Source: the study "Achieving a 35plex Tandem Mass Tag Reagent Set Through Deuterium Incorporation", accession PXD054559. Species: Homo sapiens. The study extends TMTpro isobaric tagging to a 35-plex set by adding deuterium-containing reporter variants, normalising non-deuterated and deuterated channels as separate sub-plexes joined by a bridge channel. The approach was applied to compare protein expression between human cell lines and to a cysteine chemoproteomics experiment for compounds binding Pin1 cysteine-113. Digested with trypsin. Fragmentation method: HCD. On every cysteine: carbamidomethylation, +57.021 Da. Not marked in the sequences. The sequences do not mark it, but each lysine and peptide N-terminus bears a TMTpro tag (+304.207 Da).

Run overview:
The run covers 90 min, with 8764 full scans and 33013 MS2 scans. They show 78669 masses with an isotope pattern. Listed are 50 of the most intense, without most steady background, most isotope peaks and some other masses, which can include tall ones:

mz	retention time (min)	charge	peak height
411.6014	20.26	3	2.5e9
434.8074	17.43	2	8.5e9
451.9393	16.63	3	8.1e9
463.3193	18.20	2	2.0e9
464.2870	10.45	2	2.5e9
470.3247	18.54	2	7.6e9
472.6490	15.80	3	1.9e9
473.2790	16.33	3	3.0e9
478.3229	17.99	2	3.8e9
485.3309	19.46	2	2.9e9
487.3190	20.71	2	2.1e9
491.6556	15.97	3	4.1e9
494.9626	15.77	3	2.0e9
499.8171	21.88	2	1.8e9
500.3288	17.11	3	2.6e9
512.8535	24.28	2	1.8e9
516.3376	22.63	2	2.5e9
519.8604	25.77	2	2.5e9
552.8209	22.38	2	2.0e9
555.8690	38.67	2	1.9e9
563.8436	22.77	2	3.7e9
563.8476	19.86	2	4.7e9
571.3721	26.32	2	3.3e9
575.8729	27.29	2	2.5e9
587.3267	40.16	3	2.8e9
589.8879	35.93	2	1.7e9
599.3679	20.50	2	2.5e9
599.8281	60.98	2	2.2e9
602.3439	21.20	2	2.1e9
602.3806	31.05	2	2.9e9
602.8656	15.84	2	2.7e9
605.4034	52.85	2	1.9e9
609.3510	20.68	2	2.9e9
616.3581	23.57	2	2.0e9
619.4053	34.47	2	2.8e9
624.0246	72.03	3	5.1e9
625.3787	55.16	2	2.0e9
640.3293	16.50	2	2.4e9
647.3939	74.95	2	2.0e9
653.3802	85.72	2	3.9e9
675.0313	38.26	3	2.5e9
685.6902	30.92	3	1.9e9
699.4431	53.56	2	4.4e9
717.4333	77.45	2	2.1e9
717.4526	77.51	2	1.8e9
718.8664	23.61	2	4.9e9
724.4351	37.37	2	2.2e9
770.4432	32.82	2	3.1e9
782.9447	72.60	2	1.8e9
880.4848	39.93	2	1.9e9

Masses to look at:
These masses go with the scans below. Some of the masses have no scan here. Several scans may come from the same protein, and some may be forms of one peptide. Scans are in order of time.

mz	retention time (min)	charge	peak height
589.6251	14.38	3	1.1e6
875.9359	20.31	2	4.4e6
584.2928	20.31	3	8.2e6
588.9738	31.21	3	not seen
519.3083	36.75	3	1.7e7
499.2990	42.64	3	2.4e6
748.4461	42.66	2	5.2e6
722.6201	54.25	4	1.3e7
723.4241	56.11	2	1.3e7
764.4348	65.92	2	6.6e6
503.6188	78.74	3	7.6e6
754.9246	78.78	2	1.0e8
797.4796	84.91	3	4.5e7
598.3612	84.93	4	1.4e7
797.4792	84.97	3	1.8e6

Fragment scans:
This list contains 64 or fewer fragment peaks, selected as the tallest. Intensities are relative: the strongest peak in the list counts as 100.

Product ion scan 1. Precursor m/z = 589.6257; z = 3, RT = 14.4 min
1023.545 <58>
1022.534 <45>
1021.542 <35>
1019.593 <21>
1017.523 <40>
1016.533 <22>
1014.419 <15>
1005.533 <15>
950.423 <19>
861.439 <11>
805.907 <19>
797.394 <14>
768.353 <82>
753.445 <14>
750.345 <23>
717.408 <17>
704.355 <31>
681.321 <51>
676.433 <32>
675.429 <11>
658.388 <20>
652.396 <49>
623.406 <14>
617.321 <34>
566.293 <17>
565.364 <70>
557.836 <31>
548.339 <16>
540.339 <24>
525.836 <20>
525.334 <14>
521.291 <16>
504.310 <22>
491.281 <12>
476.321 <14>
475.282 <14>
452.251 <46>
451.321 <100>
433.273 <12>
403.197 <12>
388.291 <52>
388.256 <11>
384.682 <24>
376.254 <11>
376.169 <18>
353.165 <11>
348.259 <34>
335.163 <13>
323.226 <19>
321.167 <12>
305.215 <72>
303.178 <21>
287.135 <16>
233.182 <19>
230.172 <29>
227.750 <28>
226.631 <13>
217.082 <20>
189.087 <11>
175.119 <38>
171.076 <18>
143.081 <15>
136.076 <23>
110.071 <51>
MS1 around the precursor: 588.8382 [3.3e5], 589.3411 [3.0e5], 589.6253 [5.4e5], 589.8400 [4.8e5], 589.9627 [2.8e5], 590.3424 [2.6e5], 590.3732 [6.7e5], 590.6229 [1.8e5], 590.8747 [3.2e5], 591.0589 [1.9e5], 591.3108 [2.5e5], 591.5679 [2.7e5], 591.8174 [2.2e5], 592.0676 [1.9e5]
Ion assignments:
  451.32 y1 +K
  565.36 y2 +N
  652.40 y3 +S
  753.45 y4 +T
  452.25 b1 +M(+15.99)
  566.29 b2 +N
  681.32 b3 +D
  768.35 b4 +S
  1014.42 b6 +MD
  548.34 y2-NH3
  617.32 b3-CH4SO
  704.36 b4-CH4SO
  750.35 b4-H2O
  950.42 b6-CH4SO
  305.22 whole tag
First choice: M(+15.99)NDSMDTSNK
P(correct): 0.99
Competing matches: none found
Source protein: Retinoblastoma-associated protein (RB1, P06400)

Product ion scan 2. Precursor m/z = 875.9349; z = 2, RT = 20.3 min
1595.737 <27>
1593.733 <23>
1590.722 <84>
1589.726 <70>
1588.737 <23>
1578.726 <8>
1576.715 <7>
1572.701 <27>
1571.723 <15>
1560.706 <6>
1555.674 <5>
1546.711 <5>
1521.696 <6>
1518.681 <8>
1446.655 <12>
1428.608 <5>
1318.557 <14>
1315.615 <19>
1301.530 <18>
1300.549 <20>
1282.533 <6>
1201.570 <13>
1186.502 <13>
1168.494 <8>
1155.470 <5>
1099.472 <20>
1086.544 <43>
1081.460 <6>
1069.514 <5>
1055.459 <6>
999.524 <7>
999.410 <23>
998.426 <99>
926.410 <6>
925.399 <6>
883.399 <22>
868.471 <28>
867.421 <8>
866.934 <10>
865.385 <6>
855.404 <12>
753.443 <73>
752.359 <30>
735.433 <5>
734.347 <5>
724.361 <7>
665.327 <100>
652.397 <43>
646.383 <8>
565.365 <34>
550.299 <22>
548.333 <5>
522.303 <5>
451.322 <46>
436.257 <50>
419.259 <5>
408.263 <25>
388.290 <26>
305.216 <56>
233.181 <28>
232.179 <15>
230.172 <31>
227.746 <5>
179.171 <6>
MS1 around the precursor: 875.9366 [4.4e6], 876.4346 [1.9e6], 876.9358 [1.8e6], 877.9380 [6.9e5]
Against scan 1, this peptide measures about 16.00 Da lighter. The peaks in common include that scan's y1, y2, y3 and y4. Shifted by that mass: that scan's b1 to 436.26, b2 to 550.30, b3 to 665.33, b4 to 752.36, b6 to 998.43.
Ion assignments:
  451.32 y1 +K
  565.37 y2 +N
  652.40 y3 +S
  753.44 y4 +T
  868.47 y5 +D
  1086.54 y7 +SM
  1201.57 y8 +D
  1315.62 y9 +N
  436.26 b1 +M
  550.30 b2 +N
  665.33 b3 +D
  752.36 b4 +S
  883.40 b5 +M
  998.43 b6 +D
  1099.47 b7 +T
  1186.50 b8 +S
  1300.55 b9 +N
  548.33 y2-NH3
  735.43 y4-H2O
  1069.51 y7-NH3
  734.35 b4-H2O
  865.39 b5-H2O
  1081.46 b7-H2O
  1168.49 b8-H2O
  1282.53 b9-H2O
  408.26 a1
  522.30 a2
  724.36 a4
  855.40 a5
  866.93 precursor-H2O^2
  867.42 precursor-NH3^2
  305.22 whole tag
First choice: MNDSMDTSNK
P(correct): 0.99
Competing matches: none found
Source protein: Retinoblastoma-associated protein (RB1, P06400)

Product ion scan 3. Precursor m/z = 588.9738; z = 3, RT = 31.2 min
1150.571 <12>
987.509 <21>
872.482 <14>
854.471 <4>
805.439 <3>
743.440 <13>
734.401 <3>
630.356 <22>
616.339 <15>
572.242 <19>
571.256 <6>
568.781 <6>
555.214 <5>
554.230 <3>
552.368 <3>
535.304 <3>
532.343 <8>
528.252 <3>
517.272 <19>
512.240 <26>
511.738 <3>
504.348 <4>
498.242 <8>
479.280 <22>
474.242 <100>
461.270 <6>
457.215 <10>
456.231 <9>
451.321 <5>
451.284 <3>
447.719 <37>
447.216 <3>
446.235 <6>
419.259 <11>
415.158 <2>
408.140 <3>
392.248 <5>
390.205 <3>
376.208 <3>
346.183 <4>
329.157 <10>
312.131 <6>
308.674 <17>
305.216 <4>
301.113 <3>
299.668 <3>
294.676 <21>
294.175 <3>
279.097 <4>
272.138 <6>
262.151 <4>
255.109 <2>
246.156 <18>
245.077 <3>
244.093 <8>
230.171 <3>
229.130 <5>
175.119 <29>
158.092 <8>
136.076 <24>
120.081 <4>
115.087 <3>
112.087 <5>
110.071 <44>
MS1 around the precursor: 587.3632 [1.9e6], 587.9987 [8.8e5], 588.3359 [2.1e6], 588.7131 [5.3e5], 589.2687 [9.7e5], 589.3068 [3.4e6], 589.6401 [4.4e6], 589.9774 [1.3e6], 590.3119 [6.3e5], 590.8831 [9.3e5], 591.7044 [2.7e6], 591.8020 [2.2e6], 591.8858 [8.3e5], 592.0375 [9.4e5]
Ion assignments: no ion series assigned
First choice: none found
Part of the spectrum fits: SSHYDELLAAEAR, charge 3, m/z 589.31; its peaks: y1 175.12, y2 246.16, y4 446.24, b2 479.28, y5 517.27, b3 616.34, y6 630.36, y7 743.44, y8 872.48, y9 987.51, y10 1150.57

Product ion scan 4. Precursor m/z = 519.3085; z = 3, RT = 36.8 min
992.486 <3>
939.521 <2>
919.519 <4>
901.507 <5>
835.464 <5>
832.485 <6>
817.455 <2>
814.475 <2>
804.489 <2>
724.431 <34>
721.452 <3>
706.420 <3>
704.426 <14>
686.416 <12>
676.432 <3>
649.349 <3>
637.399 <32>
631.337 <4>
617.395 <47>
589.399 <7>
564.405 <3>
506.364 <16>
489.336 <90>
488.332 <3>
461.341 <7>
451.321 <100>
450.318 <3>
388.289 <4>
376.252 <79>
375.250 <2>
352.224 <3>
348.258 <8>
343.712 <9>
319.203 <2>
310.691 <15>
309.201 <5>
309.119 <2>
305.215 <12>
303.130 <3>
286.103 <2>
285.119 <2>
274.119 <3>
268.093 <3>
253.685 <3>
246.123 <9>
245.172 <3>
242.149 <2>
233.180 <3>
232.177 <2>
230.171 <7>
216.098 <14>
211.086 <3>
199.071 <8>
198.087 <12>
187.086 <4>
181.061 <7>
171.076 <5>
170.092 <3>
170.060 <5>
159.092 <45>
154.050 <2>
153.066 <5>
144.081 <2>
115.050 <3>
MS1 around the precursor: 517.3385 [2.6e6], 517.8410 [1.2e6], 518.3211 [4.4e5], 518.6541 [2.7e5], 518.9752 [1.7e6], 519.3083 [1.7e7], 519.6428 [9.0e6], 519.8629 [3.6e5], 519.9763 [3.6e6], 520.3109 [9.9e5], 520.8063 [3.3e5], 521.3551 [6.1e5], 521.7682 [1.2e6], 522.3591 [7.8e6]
Ion assignments:
  451.32 y1 +K
  637.40 y2 +W
  319.20 y2^2
  724.43 y3 +S
  939.52 y5 +SQ
  376.25 b1 +A
  489.34 b2 +L
  617.40 b3 +Q
  704.43 b4 +S
  832.49 b5 +Q
  919.52 b6 +S
  310.69 y2-NH3^2
  706.42 y3-H2O
  835.46 y4-NH3
  686.42 b4-H2O
  814.48 b5-H2O
  901.51 b6-H2O
  348.26 a1
  461.34 a2
  589.40 a3
  676.43 a4
  804.49 a5
  198.09 int QS-H2O
  216.10 int QS
  242.15 int LQ
  246.12 int SW-CO
  274.12 int SW
  285.12 int SQS-H2O
  303.13 int SQS
  159.09 W immonium
  305.22 whole tag
First choice: ALQSQSWK
P(correct): 0.99
Competing matches: none found
Source protein: Proteasome adapter and scaffold protein ECM29 (ECPAS, Q5VYK3)

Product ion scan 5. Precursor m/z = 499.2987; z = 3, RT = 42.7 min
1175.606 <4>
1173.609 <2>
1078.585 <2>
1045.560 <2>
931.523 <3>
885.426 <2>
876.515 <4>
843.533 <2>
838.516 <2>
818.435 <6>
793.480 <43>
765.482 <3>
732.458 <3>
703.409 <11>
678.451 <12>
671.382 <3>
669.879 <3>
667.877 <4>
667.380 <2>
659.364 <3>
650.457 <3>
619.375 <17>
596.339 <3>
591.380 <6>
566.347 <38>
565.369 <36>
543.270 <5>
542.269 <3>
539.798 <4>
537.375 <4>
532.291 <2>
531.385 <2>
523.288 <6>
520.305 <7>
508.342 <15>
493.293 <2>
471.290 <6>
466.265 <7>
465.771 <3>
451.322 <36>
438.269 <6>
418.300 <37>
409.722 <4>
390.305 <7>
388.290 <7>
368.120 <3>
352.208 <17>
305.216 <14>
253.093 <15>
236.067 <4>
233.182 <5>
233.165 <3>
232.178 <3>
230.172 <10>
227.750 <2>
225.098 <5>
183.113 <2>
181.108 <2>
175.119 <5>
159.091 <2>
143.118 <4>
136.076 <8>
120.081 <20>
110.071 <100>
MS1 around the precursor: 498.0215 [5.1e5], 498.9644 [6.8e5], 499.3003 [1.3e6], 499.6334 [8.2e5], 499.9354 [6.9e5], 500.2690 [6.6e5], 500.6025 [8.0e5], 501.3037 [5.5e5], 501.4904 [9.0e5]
Ion assignments:
  451.32 y1 +K
  566.35 y2 +D
  703.41 y3 +H
  352.21 y3^2
  818.44 y4 +D
  409.72 y4^2
  931.52 y5 +L
  466.27 y5^2
  1078.59 y6 +F
  539.80 y6^2
  418.30 b1 +L
  565.37 b2 +F
  678.45 b3 +L
  793.48 b4 +D
  465.77 b5^2 +H
  1045.56 b6 +D
  523.29 b6^2
  390.31 a1
  537.38 a2
  650.46 a3
  765.48 a4
  493.29 precursor-H2O^3
  225.10 int DH-CO
  253.09 int DH
  368.12 int DHD
  110.07 H immonium
  120.08 F immonium
  305.22 whole tag
First choice: LFLDHDK
P(correct): 0.99
Competing matches: none found
Source protein: Retinoblastoma-associated protein (RB1, P06400)

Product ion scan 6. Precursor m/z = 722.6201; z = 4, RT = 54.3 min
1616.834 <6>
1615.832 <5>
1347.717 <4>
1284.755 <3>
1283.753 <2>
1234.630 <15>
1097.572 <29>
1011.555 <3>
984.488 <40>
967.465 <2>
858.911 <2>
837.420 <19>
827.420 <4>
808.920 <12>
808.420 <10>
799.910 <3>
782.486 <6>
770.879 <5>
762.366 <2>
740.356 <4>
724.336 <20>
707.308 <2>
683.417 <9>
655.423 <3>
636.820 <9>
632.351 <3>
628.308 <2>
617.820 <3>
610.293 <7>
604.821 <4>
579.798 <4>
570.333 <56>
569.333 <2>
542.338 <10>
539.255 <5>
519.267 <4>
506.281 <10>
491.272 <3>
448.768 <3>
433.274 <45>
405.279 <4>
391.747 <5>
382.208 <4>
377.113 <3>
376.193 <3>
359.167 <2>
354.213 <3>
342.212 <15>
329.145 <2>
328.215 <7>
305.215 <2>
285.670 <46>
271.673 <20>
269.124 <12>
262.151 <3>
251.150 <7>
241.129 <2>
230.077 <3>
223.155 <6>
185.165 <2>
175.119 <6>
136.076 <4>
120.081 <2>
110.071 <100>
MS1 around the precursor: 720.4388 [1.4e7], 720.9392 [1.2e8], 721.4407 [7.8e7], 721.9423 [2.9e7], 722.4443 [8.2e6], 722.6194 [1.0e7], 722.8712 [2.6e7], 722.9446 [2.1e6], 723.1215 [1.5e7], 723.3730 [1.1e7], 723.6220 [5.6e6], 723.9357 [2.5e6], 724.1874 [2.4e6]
Ion assignments:
  175.12 y1 +R
  262.15 y2 +S
  376.19 y3 +N
  539.26 y4 +Y
  610.29 y5 +A
  724.34 y6 +N
  837.42 y7 +I
  984.49 y8 +F
  1097.57 y9 +L
  1234.63 y10 +H
  617.82 y10^2
  1347.72 y11 +L
  1615.83 y14 +PGN
  808.42 y14^2
  433.27 b1 +Q
  570.33 b2 +H
  285.67 b2^2
  683.42 b3 +I
  342.21 b3^2
  782.49 b4 +V
  391.75 b4^2
  448.77 b5^2 +N
  1011.56 b6 +D
  506.28 b6^2
  579.80 b7^2 +M(+15.99)
  636.82 b8^2 +N
  770.88 b11^2 +PGN
  827.42 b12^2 +L
  359.17 y3-NH3
  707.31 y6-NH3
  967.47 y8-NH3
  799.91 y14-NH3^2
  628.31 b8-NH3^2
  762.37 b11-NH3^2
  405.28 a1
  542.34 a2
  655.42 a3
  223.16 int HI-CO
  230.08 int ND
  251.15 int HI
  269.12 int NPG
  329.15 int VND
  377.11 int NDM(+15.99)
  382.21 int PGNL
  519.27 int PGNLH
  632.35 int PGNLHL
  110.07 H immonium
  120.08 F immonium
  136.08 Y immonium
  305.22 whole tag
  808.92 y14^2 iso1
  1616.83 y14 iso1
First choice: QHIVNDM(+15.99)NPGNLHLFINAYNSR
P(correct): 0.99
Competing matches: none found
Source protein: Protein NDRG1 (NDRG1, Q92597)

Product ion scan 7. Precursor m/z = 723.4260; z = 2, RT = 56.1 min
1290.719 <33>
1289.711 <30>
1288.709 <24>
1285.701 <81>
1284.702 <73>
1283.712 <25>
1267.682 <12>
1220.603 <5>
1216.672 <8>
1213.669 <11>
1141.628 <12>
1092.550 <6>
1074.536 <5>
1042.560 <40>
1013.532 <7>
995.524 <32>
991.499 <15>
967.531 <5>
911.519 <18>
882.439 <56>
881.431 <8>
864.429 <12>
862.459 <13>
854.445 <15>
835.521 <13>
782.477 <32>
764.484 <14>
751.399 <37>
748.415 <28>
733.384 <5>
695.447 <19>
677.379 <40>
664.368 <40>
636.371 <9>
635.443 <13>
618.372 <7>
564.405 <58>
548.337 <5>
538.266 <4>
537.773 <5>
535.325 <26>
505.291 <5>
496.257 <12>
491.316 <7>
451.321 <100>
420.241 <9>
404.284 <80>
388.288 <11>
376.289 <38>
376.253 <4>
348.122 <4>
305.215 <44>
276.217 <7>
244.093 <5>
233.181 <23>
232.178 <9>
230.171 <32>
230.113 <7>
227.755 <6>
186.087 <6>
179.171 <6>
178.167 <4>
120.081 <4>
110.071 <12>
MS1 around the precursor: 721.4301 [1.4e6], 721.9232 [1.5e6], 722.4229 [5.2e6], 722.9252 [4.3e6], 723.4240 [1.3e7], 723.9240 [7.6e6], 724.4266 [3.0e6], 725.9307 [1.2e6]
Ion assignments:
  451.32 y1 +K
  564.41 y2 +L
  695.45 y3 +M
  782.48 y4 +S
  911.52 y5 +E
  1042.56 y6 +M
  404.28 b1 +V
  535.33 b2 +M
  664.37 b3 +E
  751.40 b4 +S
  882.44 b5 +M
  995.52 b6 +L
  733.38 b4-H2O
  864.43 b5-H2O
  376.29 a1
  636.37 a3
  854.45 a5
  967.53 a6
  348.12 int MES
  305.22 whole tag
First choice: VMESMLK
P(correct): 0.99
Competing matches: none found
Source protein: Retinoblastoma-associated protein (RB1, P06400)

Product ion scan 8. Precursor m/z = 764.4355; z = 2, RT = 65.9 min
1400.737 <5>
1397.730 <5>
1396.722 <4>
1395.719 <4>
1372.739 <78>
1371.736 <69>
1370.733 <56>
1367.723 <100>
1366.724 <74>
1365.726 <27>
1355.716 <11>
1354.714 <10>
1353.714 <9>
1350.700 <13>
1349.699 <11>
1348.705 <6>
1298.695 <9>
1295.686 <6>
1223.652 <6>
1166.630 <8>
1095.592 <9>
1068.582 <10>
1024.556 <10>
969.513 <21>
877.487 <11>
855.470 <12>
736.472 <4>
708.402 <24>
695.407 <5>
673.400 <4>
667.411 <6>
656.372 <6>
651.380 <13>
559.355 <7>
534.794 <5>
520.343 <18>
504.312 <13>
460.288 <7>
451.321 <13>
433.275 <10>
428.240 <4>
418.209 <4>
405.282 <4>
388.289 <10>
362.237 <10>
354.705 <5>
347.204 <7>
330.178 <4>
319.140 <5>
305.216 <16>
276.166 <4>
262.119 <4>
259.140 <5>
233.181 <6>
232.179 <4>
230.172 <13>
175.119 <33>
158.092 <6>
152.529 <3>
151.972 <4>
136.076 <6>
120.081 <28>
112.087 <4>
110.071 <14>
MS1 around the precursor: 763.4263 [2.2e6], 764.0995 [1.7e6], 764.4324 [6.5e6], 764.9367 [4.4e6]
Ion assignments:
  175.12 y1 +R
  276.17 y2 +T
  347.20 y3 +A
  460.29 y4 +I
  559.36 y5 +V
  673.40 y6 +N
  877.49 y8 +GF
  1024.56 y9 +F
  1095.59 y10 +A
  1166.63 y11 +A
  362.24 b1 +G
  433.28 b2 +A
  504.31 b3 +A
  651.38 b4 +F
  708.40 b5 +G
  855.47 b6 +F
  969.51 b7 +N
  1068.58 b8 +V
  158.09 y1-NH3
  259.14 y2-NH3
  330.18 y3-NH3
  656.37 y6-NH3
  405.28 a2
  319.14 int GFN
  418.21 int GFNV
  112.09 R-NH3 immonium
  120.08 F immonium
  305.22 whole tag
First choice: GAAFGFNVIATR
P(correct): 0.99
Competing matches: none found
Source protein: Proteasome adapter and scaffold protein ECM29 (ECPAS, Q5VYK3)

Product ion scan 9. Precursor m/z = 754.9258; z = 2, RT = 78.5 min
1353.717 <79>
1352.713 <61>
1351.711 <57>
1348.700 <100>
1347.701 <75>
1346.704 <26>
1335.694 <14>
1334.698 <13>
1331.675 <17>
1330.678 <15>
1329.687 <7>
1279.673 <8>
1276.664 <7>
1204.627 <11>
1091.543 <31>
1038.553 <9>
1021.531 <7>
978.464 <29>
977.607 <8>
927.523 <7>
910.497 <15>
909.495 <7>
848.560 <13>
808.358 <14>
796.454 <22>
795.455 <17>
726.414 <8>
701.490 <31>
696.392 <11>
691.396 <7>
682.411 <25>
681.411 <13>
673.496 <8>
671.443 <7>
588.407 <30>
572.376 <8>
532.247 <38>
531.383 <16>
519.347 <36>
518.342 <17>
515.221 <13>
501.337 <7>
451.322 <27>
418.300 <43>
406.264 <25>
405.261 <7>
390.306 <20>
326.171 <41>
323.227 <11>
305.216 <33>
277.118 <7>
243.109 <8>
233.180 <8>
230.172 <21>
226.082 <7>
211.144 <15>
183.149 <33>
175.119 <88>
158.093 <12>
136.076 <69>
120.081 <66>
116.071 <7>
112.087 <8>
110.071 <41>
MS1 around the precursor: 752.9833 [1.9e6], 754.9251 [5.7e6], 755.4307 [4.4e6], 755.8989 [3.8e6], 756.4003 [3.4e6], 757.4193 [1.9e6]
Ion assignments:
  175.12 y1 +R
  532.25 y4 +NQD
  808.36 y6 +FE
  978.46 y8 +GI
  1091.54 y9 +L
  418.30 b1 +L
  531.38 b2 +L
  588.41 b3 +G
  701.49 b4 +I
  848.56 b5 +F
  977.61 b6 +E
  158.09 y1-NH3
  515.22 y4-NH3
  390.31 a1
  673.50 a4
  112.09 R-NH3 immonium
  120.08 F immonium
  305.22 whole tag
First choice: LLGIFENQDR
P(correct): 0.99
Competing matches: none found
Source protein: Diphosphoinositol polyphosphate phosphohydrolase 2 (NUDT4, Q9NZJ9)

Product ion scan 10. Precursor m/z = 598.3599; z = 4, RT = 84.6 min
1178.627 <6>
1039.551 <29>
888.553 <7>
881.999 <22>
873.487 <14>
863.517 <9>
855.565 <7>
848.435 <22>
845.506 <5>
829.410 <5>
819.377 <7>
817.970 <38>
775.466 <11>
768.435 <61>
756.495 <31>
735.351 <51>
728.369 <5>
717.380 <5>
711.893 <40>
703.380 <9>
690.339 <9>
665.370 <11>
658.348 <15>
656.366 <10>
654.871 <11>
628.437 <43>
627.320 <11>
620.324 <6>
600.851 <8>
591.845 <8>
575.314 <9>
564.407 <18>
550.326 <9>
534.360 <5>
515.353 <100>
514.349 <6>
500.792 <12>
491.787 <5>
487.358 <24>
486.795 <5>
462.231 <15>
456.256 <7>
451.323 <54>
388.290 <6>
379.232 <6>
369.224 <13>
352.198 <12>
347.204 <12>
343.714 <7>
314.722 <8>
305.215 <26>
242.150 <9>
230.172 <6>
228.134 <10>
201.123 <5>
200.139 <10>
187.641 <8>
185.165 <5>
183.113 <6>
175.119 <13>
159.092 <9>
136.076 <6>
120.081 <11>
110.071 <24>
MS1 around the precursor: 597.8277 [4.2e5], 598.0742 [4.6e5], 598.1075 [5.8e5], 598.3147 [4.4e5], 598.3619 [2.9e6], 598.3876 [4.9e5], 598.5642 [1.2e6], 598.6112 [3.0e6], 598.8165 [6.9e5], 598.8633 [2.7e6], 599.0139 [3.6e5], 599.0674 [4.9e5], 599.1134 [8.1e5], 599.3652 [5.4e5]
Ion assignments:
  175.12 y1 +R
  369.22 y3 +PP
  456.26 y4 +S
  627.32 y6 +GN
  728.37 y7 +T
  829.41 y8 +T
  1039.55 y10 +PI
  654.87 y12^2 +IR
  711.89 y13^2 +N
  768.44 y14^2 +I
  817.97 y15^2 +V
  882.00 y16^2 +Q
  515.35 b2 +PI
  628.44 b3 +L
  756.50 b4 +Q
  855.57 b5 +V
  352.20 y3-NH3
  1178.63 y11-NH3
  703.38 y13-NH3^2
  873.49 y16-NH3^2
  487.36 a2
  200.14 int QV-CO
  228.13 int QV
  242.15 int LQ
  305.22 whole tag
First choice: PILQVINIRPITTGNSPPR
P(correct): 0.99
Competing matches: none found
Source protein: Replication protein A 70 kDa DNA-binding subunit (RPA1, P27694)

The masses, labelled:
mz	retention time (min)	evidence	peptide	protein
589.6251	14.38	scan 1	M(+15.99)NDSMDTSNK	RB1
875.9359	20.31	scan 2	MNDSMDTSNK	RB1
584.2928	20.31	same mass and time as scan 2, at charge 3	MNDSMDTSNK	RB1
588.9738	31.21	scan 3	unassigned	-
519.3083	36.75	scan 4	ALQSQSWK	ECPAS
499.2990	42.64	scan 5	LFLDHDK	RB1
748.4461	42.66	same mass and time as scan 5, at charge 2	LFLDHDK	RB1
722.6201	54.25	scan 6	QHIVNDM(+15.99)NPGNLHLFINAYNSR	NDRG1
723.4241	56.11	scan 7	VMESMLK	RB1
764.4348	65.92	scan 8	GAAFGFNVIATR	ECPAS
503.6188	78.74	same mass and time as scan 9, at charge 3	LLGIFENQDR	NUDT4
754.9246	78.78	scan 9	LLGIFENQDR	NUDT4
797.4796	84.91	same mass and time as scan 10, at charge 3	PILQVINIRPITTGNSPPR	RPA1
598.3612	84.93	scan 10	PILQVINIRPITTGNSPPR	RPA1
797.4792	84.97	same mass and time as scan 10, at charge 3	PILQVINIRPITTGNSPPR	RPA1

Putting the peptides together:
- Scans 1, 2, 5 and 7: 3 peptides of Retinoblastoma-associated protein (RB1, P06400). These scans cover residues 335-341, 456-462 and 916-925 of its 928 residues.
- Scans 4 and 8: 2 peptides of Proteasome adapter and scaffold protein ECM29 (ECPAS, Q5VYK3). These scans cover residues 1100-1111 and 1535-1542 of its 1845 residues.